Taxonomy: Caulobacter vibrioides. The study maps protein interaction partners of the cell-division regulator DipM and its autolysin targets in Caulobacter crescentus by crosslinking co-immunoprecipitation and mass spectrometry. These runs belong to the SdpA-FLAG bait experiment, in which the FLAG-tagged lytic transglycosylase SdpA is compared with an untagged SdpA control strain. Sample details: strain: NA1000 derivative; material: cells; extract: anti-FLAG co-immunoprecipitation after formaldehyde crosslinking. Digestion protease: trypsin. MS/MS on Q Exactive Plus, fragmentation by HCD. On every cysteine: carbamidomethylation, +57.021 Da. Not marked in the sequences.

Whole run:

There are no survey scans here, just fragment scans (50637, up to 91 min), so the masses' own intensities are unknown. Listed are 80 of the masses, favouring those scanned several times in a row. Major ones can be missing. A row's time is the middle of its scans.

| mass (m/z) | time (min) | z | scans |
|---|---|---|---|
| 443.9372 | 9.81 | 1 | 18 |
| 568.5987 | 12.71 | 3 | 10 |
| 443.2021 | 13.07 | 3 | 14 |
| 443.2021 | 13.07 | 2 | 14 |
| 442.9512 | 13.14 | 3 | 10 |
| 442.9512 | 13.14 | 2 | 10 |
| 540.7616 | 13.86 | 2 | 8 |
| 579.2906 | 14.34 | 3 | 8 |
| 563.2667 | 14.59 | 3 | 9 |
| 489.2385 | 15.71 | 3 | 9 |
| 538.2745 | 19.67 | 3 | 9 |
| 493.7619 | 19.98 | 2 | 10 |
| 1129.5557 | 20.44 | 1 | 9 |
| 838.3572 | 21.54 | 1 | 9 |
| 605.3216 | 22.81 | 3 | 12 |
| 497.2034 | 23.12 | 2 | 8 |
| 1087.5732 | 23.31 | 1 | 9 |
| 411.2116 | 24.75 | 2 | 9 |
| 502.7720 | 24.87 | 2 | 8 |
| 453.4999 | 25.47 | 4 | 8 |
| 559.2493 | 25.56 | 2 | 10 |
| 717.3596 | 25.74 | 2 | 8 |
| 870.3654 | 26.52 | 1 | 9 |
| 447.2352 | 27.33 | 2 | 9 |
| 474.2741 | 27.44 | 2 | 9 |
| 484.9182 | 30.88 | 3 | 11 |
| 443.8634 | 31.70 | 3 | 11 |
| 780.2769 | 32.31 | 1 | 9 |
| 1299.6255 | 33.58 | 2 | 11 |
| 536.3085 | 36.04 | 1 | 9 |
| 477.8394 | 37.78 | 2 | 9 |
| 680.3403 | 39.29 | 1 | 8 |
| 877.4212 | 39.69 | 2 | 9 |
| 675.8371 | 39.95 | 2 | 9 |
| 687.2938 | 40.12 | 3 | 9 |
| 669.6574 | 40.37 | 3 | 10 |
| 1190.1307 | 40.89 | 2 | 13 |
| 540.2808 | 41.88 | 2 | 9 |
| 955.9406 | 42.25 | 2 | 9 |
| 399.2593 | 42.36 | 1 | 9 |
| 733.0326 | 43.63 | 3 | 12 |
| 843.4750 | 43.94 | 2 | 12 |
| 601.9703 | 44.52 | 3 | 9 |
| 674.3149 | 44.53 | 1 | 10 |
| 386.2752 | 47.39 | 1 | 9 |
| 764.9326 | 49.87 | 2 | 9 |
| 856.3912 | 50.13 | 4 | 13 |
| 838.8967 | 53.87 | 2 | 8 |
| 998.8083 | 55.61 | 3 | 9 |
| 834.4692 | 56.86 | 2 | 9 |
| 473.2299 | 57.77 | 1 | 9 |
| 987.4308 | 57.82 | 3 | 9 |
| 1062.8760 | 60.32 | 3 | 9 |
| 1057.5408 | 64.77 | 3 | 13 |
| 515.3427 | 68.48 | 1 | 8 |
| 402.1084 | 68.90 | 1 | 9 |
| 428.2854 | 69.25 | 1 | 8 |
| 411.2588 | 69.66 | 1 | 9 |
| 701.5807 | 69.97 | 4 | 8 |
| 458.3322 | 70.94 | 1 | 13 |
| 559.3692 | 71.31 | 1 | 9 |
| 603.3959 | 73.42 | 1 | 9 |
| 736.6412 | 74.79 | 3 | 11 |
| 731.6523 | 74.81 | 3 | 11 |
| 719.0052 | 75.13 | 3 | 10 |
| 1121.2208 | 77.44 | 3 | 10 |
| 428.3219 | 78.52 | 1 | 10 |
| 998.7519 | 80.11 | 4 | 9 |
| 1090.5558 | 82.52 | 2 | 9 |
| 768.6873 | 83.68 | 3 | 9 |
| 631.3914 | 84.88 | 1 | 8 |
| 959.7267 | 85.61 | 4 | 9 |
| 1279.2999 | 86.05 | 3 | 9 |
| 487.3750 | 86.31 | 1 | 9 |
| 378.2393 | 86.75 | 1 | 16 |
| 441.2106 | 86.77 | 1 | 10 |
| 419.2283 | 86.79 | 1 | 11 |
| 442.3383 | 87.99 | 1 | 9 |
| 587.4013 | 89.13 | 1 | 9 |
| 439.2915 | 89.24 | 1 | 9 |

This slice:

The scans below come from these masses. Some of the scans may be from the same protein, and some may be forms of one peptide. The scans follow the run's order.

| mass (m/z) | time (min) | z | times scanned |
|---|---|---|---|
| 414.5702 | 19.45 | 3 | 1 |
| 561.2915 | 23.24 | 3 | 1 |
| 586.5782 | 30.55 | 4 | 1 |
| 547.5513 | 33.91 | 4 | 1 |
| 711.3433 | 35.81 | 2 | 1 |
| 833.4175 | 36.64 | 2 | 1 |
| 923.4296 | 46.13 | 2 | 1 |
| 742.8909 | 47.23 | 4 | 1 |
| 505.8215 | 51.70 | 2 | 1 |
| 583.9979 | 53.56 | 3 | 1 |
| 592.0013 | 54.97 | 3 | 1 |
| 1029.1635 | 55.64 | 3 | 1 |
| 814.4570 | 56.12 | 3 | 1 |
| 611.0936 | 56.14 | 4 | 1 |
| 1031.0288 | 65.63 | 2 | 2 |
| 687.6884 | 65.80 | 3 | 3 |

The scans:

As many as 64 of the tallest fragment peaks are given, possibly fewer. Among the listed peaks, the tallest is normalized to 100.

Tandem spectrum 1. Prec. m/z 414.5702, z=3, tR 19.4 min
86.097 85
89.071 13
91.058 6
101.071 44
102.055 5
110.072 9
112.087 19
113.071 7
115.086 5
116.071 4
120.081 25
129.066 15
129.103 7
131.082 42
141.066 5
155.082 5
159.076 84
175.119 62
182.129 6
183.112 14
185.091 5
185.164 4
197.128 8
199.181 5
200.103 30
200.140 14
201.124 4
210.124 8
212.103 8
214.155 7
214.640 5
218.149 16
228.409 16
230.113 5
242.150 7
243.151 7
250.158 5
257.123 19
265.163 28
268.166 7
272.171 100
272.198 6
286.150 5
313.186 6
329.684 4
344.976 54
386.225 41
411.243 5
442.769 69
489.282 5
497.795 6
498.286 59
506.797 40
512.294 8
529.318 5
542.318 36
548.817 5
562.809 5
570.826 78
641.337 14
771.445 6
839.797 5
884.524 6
Call: TGAQLLETPRR (prob. 99%)
Source protein: Arginine--tRNA ligase (argS, B8H4W0)
Identified fragments: 175.119 -> y1, 214.640 -> y3^2+, 529.318 -> y4, 265.163 -> y4^2+, 329.684 -> y5^2+, 771.445 -> y6, 386.225 -> y6^2+, 884.524 -> y7, 442.769 -> y7^2+, 506.797 -> y8^2+, 542.318 -> y9^2+, 570.826 -> y10^2+, 159.076 -> b2, 230.113 -> b3, 411.243 -> y3-NH3, 512.294 -> y4-NH3, 641.337 -> y5-NH3, 497.795 -> y8-H2O^2+, 498.286 -> y8-NH3^2+, 141.066 -> b2-H2O, 212.103 -> b3-H2O, 131.082 -> a2, 129.066 -> internal GA, 200.103 -> internal AQ, 214.155 -> internal QL-CO, 242.150 -> internal QL, 257.123 -> internal GAQ, 313.186 -> internal AQL, 86.097 -> Imm-L/I, 101.071 -> Imm-Q, 102.055 -> Imm-E, 112.087 -> Imm-R-NH3

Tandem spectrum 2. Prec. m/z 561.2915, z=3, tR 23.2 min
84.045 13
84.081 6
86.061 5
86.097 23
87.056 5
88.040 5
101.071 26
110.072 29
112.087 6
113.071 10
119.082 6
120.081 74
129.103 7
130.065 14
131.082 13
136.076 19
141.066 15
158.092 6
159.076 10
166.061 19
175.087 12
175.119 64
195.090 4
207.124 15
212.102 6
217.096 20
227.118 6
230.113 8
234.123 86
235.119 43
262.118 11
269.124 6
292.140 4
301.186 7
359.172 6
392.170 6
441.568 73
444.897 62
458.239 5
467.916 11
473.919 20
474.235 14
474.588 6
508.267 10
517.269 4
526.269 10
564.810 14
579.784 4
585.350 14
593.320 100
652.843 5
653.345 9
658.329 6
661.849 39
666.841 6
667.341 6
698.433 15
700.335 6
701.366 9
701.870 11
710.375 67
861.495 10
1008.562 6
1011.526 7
Call: GTQTQGTFYLQRPGK (prob. 90%); alternatively NFPHGLGQISRPSDR as its M+1 isotope (prob. 5%)
Source protein: Outer-membrane lipoproteins carrier protein (CCNA_03820, A0A0H3CEG1)
Identified fragments, assuming the first: 301.186 -> y3, 585.350 -> y5, 698.433 -> y6, 861.495 -> y7, 1008.562 -> y8, 159.076 -> b2, 129.103 -> y1-H2O, 141.066 -> b2-H2O, 269.124 -> b3-H2O, 131.082 -> a2, 84.045 -> Imm-Q-NH3, 84.081 -> Imm-K-NH3, 86.097 -> Imm-L/I, 101.071 -> Imm-Q, 112.087 -> Imm-R-NH3, 120.081 -> Imm-F, 136.076 -> Imm-Y

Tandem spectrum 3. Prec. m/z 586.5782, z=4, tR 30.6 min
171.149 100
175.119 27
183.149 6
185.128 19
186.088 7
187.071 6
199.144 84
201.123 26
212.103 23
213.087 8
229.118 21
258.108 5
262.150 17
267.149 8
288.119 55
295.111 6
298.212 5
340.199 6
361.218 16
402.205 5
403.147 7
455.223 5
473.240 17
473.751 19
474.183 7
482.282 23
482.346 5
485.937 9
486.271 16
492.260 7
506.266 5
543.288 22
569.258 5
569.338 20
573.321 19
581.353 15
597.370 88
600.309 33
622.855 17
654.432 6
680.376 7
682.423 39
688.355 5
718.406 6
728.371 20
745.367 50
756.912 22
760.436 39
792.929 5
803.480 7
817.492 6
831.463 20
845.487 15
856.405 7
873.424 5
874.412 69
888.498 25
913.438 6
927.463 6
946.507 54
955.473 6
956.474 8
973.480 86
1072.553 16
Call: RVLIDYAGPNVAKPMHVGHLR (prob. 99%)
Source protein: Arginine--tRNA ligase (argS, B8H4W0)
Identified fragments: 175.119 -> y1, 482.282 -> y4, 581.353 -> y5, 718.406 -> y6, 946.507 -> y8, 473.751 -> y8^2+, 573.321 -> y10^2+, 622.855 -> y11^2+, 485.937 -> y13^3+, 756.912 -> y14^2+, 482.346 -> b4, 597.370 -> b5, 760.436 -> b6, 831.463 -> b7, 888.498 -> b8, 803.480 -> a7

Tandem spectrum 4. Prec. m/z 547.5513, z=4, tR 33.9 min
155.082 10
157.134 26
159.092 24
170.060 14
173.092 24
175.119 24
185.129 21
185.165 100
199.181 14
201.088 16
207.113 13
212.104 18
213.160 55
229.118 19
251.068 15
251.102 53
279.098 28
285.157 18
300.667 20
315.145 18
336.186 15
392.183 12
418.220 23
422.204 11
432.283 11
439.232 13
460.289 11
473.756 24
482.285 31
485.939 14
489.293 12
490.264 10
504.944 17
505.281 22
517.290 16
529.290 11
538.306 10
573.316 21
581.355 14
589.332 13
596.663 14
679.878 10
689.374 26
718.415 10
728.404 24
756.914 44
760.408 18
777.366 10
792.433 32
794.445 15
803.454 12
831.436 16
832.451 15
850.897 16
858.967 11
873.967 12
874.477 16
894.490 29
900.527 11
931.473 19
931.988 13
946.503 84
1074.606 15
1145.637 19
Relative to scan 3, this peptide measures about 156.11 Da lighter. Recurring here: that scan's y4, y5, y6, y8, y8^2+, y10^2+, y13^3+ and y14^2+.
Call: VLIDYAGPNVAKPMHVGHLR (prob. 99%)
Source protein: Arginine--tRNA ligase (argS, B8H4W0)
Identified fragments: 175.119 -> y1, 482.285 -> y4, 581.355 -> y5, 718.415 -> y6, 946.503 -> y8, 473.756 -> y8^2+, 1074.606 -> y9, 1145.637 -> y10, 573.316 -> y10^2+, 679.878 -> y12^2+, 728.404 -> y13^2+, 485.939 -> y13^3+, 756.914 -> y14^2+, 504.944 -> y14^3+, 792.433 -> y15^2+, 873.967 -> y16^2+, 931.473 -> y17^2+, 213.160 -> b2, 529.290 -> y9-NH3^2+, 185.165 -> a2, 155.082 -> internal GP, 212.104 -> internal PN, 229.118 -> internal ID, 251.102 -> internal DY-CO, 279.098 -> internal DY, 285.157 -> internal NVA, 392.183 -> internal IDY, 505.281 -> y14^3+ iso1, 874.477 -> y16^2+ iso1

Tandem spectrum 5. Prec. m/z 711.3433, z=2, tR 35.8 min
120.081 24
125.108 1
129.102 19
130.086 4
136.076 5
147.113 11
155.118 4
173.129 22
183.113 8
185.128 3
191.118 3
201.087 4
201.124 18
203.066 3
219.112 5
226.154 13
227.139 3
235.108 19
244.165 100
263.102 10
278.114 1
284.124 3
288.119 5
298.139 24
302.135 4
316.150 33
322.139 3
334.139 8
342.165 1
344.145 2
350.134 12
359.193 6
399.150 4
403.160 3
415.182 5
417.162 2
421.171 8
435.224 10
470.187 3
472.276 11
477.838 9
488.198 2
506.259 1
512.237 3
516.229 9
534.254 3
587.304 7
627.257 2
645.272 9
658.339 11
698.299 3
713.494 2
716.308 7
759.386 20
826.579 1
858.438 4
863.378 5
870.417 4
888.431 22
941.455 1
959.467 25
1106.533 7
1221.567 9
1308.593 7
Call: LSDFAETADLDPK (prob. 99%)
Source protein: Outer-membrane lipoproteins carrier protein (CCNA_03820, A0A0H3CEG1)
Identified fragments: 147.113 -> y1, 244.165 -> y2, 359.193 -> y3, 472.276 -> y4, 587.304 -> y5, 658.339 -> y6, 759.386 -> y7, 888.431 -> y8, 959.467 -> y9, 1106.533 -> y10, 1221.567 -> y11, 1308.593 -> y12, 201.124 -> b2, 316.150 -> b3, 534.254 -> b5, 129.102 -> y1-H2O, 130.086 -> y1-NH3, 226.154 -> y2-H2O, 227.139 -> y2-NH3, 342.165 -> y3-NH3, 870.417 -> y8-H2O, 941.455 -> y9-H2O, 183.113 -> b2-H2O, 298.139 -> b3-H2O, 173.129 -> a2, 506.259 -> a5, 191.118 -> internal FA-CO, 201.087 -> internal AE, 203.066 -> internal SD, 219.112 -> internal FA, 235.108 -> internal DF-CO, 263.102 -> internal DF, 284.124 -> internal AET-H2O, 288.119 -> internal TAD, 302.135 -> internal AET, 334.139 -> internal DFA, 344.145 -> internal DLD, 350.134 -> internal SDF, 415.182 -> internal ADLD, 417.162 -> internal ETAD, 421.171 -> internal SDFA, 120.081 -> Imm-F

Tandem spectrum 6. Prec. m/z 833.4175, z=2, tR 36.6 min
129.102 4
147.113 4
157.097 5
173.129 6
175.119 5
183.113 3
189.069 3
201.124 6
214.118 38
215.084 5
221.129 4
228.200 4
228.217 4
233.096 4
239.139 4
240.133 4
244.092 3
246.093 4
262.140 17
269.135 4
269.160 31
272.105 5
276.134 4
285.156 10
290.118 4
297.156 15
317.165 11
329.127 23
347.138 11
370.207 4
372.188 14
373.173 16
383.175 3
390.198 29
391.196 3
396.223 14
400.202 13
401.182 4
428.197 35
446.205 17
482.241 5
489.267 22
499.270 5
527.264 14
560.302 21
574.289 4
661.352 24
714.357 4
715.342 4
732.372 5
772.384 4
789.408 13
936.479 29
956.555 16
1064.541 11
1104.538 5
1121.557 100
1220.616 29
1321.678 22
Call: VGGMTVGQFQTAVQDK (prob. 99%)
Source protein: Polysaccharide export protein (CCNA_00168, A0A0H3C4L8)
Identified fragments: 147.113 -> y1, 262.140 -> y2, 390.198 -> y3, 489.267 -> y4, 560.302 -> y5, 661.352 -> y6, 789.408 -> y7, 936.479 -> y8, 1064.541 -> y9, 1121.557 -> y10, 1220.616 -> y11, 1321.678 -> y12, 157.097 -> b2, 214.118 -> b3, 446.205 -> b5, 372.188 -> y3-H2O, 373.173 -> y3-NH3, 772.384 -> y7-NH3, 1104.538 -> y10-NH3, 428.197 -> b5-H2O, 527.264 -> b6-H2O, 129.102 -> a2, 173.129 -> internal TV-CO, 183.113 -> internal TV-H2O, 189.069 -> internal GM, 201.124 -> internal TV, 215.084 -> internal MT-H2O, 233.096 -> internal MT, 244.092 -> internal QD, 246.093 -> internal GGM, 272.105 -> internal GMT-H2O, 276.134 -> internal QF, 285.156 -> internal VGQ, 290.118 -> internal GMT, 347.138 -> internal GGMT

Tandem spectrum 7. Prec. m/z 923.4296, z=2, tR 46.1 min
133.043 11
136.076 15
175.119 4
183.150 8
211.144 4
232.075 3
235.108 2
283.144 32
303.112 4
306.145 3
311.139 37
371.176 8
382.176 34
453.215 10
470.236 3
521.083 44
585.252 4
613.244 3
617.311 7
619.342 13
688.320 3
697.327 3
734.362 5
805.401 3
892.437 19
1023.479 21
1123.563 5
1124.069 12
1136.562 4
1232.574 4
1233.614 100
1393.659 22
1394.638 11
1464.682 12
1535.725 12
Call: FYAACPIMSADTETLR (prob. 99%)
Source protein: Arginine--tRNA ligase (argS, B8H4W0)
Identified fragments: 175.119 -> y1, 619.342 -> y5, 734.362 -> y6, 805.401 -> y7, 892.437 -> y8, 1023.479 -> y9, 1136.562 -> y10, 1233.614 -> y11, 617.311 -> y11^2+, 697.327 -> y12^2+, 1464.682 -> y13, 1535.725 -> y14, 311.139 -> b2, 382.176 -> b3, 453.215 -> b4, 613.244 -> b5, 688.320 -> y12-H2O^2+, 283.144 -> a2, 585.252 -> a5, 183.150 -> internal PI-CO, 211.144 -> internal PI, 232.075 -> internal AC, 235.108 -> internal YA, 303.112 -> internal AAC, 306.145 -> internal YAA, 371.176 -> internal CPI, 133.043 -> Imm-C(cam), 136.076 -> Imm-Y

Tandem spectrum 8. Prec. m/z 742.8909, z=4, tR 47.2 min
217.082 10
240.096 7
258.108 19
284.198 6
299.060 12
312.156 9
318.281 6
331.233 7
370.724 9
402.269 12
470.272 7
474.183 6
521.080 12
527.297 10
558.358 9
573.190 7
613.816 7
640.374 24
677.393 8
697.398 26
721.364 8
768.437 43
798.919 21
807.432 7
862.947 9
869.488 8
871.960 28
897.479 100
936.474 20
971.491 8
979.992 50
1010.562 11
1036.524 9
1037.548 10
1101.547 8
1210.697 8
Call: LREAGLGAELSEEQFEDTAHKVGVAALK (prob. 90%)
Source protein: Arginine--tRNA ligase (argS, B8H4W0)
Identified fragments: 331.233 -> y3, 402.269 -> y4, 558.358 -> y6, 807.432 -> y15^2+, 871.960 -> y16^2+, 936.474 -> y17^2+, 979.992 -> y18^2+, 1036.524 -> y19^2+, 470.272 -> b4, 527.297 -> b5, 640.374 -> b6, 697.398 -> b7, 768.437 -> b8, 897.479 -> b9, 1010.562 -> b10, 613.816 -> b12^2+, 798.919 -> y15-NH3^2+, 862.947 -> y16-H2O^2+, 971.491 -> y18-NH3^2+, 869.488 -> a9, 217.082 -> internal SE, 240.096 -> internal EQ-H2O, 258.108 -> internal EQ, 474.183 -> internal SEEQ

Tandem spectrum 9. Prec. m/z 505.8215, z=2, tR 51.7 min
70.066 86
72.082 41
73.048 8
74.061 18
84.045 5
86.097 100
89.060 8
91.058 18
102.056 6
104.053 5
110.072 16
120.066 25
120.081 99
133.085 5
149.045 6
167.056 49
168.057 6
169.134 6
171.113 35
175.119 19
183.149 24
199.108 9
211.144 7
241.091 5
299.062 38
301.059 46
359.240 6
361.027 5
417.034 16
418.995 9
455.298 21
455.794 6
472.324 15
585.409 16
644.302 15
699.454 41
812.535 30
Call: TPLNLLLAR (prob. 99%)
Source protein: Outer-membrane lipoproteins carrier protein (CCNA_03820, A0A0H3CEG1)
Identified fragments: 175.119 -> y1, 359.240 -> y3, 472.324 -> y4, 585.409 -> y5, 699.454 -> y6, 812.535 -> y7, 455.298 -> y8^2+, 199.108 -> b2, 74.061 -> a1, 171.113 -> a2, 183.149 -> internal PL-CO, 211.144 -> internal PL, 70.066 -> Imm-P, 86.097 -> Imm-L/I

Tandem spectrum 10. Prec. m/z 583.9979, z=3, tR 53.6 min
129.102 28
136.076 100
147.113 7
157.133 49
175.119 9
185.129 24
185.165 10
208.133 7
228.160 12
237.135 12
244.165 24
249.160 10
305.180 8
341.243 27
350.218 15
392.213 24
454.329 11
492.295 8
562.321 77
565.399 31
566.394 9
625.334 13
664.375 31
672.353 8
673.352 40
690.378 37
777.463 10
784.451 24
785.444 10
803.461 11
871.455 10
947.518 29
Call: ALLDKATAYIQGLSSAK (prob. 99%)
Source protein: Outer-membrane lipoproteins carrier protein (CCNA_03820, A0A0H3CEG1)
Identified fragments: 147.113 -> y1, 305.180 -> y3, 392.213 -> y4, 562.321 -> y6, 690.378 -> y7, 803.461 -> y8, 185.129 -> b2, 784.451 -> b8, 947.518 -> b9, 129.102 -> y1-H2O, 673.352 -> y7-NH3, 785.444 -> y8-H2O, 157.133 -> a2, 136.076 -> Imm-Y

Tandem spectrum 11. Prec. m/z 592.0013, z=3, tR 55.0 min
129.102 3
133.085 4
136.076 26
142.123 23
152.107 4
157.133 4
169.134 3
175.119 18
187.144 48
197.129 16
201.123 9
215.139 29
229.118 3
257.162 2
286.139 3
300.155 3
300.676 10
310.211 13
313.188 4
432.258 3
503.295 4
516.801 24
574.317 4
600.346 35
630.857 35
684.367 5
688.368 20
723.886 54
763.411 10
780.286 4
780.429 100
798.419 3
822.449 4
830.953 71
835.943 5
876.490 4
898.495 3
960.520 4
Call: ITLADLDRIYPAASVR (prob. 99%)
Source protein: Arginine--tRNA ligase (argS, B8H4W0)
Identified fragments: 175.119 -> y1, 432.258 -> y4, 503.295 -> y5, 600.346 -> y6, 300.676 -> y6^2+, 763.411 -> y7, 876.490 -> y8, 516.801 -> y9^2+, 574.317 -> y10^2+, 630.857 -> y11^2+, 688.368 -> y12^2+, 723.886 -> y13^2+, 780.429 -> y14^2+, 830.953 -> y15^2+, 215.139 -> b2, 898.495 -> b8, 257.162 -> y2-NH3, 822.449 -> y15-NH3^2+, 197.129 -> b2-H2O, 310.211 -> b3-H2O, 187.144 -> a2, 201.123 -> internal DL-CO, 229.118 -> internal DL, 300.155 -> internal LAD, 136.076 -> Imm-Y

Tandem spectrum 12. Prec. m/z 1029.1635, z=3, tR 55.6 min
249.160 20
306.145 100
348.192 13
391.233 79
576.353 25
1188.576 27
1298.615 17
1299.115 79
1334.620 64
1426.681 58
Call: AAYLAGYAEEGALEHIGFGTMNGADGKPFK (prob. 60%); alternatively other (prob. 40%)
Source protein: Arginine--tRNA ligase (argS, B8H4W0), if the peptide is right
Identified fragments: 391.233 -> y3, 576.353 -> y5, 1426.681 -> y14, 1188.576 -> y23^2+, 1298.615 -> y25^2+, 306.145 -> b3, 348.192 -> internal AYL

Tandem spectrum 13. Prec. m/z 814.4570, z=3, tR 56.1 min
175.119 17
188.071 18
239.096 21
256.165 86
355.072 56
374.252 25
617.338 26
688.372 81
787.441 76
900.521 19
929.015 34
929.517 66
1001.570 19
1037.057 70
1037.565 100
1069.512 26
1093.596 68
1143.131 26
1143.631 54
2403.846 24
Call: GVVITDVRPLADGFTIVAQDAKR (prob. 99%)
Source protein: Outer-membrane lipoproteins carrier protein (CCNA_03820, A0A0H3CEG1)
Identified fragments: 175.119 -> y1, 374.252 -> y3, 617.338 -> y5, 688.372 -> y6, 787.441 -> y7, 900.521 -> y8, 1001.570 -> y9, 929.015 -> y17^2+, 1037.057 -> y19^2+, 1093.596 -> y20^2+, 1143.131 -> y21^2+, 256.165 -> b3, 929.517 -> y17^2+ iso1, 1037.565 -> y19^2+ iso1, 1143.631 -> y21^2+ iso1

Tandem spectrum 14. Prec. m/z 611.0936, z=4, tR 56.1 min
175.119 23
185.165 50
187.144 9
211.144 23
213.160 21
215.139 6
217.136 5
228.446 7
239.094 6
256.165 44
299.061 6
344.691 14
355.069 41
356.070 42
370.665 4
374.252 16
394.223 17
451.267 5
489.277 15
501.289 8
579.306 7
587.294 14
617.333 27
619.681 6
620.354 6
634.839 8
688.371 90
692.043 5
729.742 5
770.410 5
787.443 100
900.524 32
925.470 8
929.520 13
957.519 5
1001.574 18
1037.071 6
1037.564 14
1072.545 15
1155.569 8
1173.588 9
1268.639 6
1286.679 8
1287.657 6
The same neutral mass as scan 13, in a different charge state and at about the same time. The peaks in common include scan 13's b3, y1, y3, y5, y6, y7, y8 and y9.
Call: GVVITDVRPLADGFTIVAQDAKR (prob. 99%)
Source protein: Outer-membrane lipoproteins carrier protein (CCNA_03820, A0A0H3CEG1)
Identified fragments: 175.119 -> y1, 374.252 -> y3, 489.277 -> y4, 617.333 -> y5, 688.371 -> y6, 344.691 -> y6^2+, 787.443 -> y7, 394.223 -> y7^2+, 900.524 -> y8, 1001.574 -> y9, 501.289 -> y9^2+, 619.681 -> y17^3+, 256.165 -> b3, 770.410 -> y7-NH3, 185.165 -> internal VI-CO, 187.144 -> internal IT-CO, 211.144 -> internal PL, 213.160 -> internal VI, 215.139 -> internal IT

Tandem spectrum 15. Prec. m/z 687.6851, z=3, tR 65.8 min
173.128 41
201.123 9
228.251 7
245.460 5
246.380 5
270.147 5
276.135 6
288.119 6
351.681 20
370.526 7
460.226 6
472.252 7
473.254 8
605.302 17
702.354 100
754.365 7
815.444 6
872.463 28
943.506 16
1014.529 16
Call: SLSEAAAAAFQAAGLPPEFGR (prob. 90%)
Source protein: Arginine--tRNA ligase (argS, B8H4W0)
Identified fragments: 605.302 -> y5, 702.354 -> y6, 351.681 -> y6^2+, 815.444 -> y7, 872.463 -> y8, 943.506 -> y9, 472.252 -> y9^2+, 1014.529 -> y10, 201.123 -> b2, 270.147 -> b3-H2O, 754.365 -> b9-H2O, 173.128 -> a2, 276.135 -> internal FQ, 288.119 -> internal SEA

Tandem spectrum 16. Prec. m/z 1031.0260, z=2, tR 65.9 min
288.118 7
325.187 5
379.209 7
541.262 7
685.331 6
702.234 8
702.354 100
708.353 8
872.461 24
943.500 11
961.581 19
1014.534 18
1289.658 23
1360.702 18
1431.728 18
The same neutral mass as scan 15, in a different charge state and at about the same time. Shared peaks include scan 15's y6, y8, y9 and y10.
Call: SLSEAAAAAFQAAGLPPEFGR (prob. 90%)
Source protein: Arginine--tRNA ligase (argS, B8H4W0)
Identified fragments: 379.209 -> y3, 702.354 -> y6, 872.461 -> y8, 943.500 -> y9, 1014.534 -> y10, 1289.658 -> y12, 1360.702 -> y13, 1431.728 -> y14, 685.331 -> y6-NH3, 541.262 -> b6-H2O, 288.118 -> internal SEA

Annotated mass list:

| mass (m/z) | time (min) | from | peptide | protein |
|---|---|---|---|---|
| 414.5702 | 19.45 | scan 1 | TGAQLLETPRR | argS |
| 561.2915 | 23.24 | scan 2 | GTQTQGTFYLQRPGK | Outer-membrane lipoproteins carrier protein (A0A0H3CEG1) |
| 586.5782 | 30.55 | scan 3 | RVLIDYAGPNVAKPMHVGHLR | argS |
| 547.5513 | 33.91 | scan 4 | VLIDYAGPNVAKPMHVGHLR | argS |
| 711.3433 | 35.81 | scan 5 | LSDFAETADLDPK | Outer-membrane lipoproteins carrier protein (A0A0H3CEG1) |
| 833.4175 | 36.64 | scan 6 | VGGMTVGQFQTAVQDK | Polysaccharide export protein (A0A0H3C4L8) |
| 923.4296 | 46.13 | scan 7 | FYAACPIMSADTETLR | argS |
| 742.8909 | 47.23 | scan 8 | LREAGLGAELSEEQFEDTAHKVGVAALK | argS |
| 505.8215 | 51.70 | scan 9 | TPLNLLLAR | Outer-membrane lipoproteins carrier protein (A0A0H3CEG1) |
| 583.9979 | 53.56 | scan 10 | ALLDKATAYIQGLSSAK | Outer-membrane lipoproteins carrier protein (A0A0H3CEG1) |
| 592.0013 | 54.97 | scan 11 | ITLADLDRIYPAASVR | argS |
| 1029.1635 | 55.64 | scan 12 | AAYLAGYAEEGALEHIGFGTMNGADGKPFK (uncertain) | argS, if the peptide is right |
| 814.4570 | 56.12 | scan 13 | GVVITDVRPLADGFTIVAQDAKR | Outer-membrane lipoproteins carrier protein (A0A0H3CEG1) |
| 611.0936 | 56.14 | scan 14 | GVVITDVRPLADGFTIVAQDAKR | Outer-membrane lipoproteins carrier protein (A0A0H3CEG1) |
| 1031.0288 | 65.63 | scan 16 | SLSEAAAAAFQAAGLPPEFGR | argS |
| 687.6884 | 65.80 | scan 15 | SLSEAAAAAFQAAGLPPEFGR | argS |

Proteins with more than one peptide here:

- Scans 1, 3, 4, 7, 8, 11, 15 and 16: 7 peptides of Arginine--tRNA ligase (argS, B8H4W0). These scans cover residues 7-27, 105-135, 211-226, 428-455 and 556-571 of its 600 residues. Scan 12 may belong here too.
- Scans 2, 5, 9, 10, 13 and 14: 5 peptides of Outer-membrane lipoproteins carrier protein (CCNA_03820, A0A0H3CEG1). These scans cover residues 44-60, 70-84, 122-130, 137-159 and 193-205 of its 219 residues.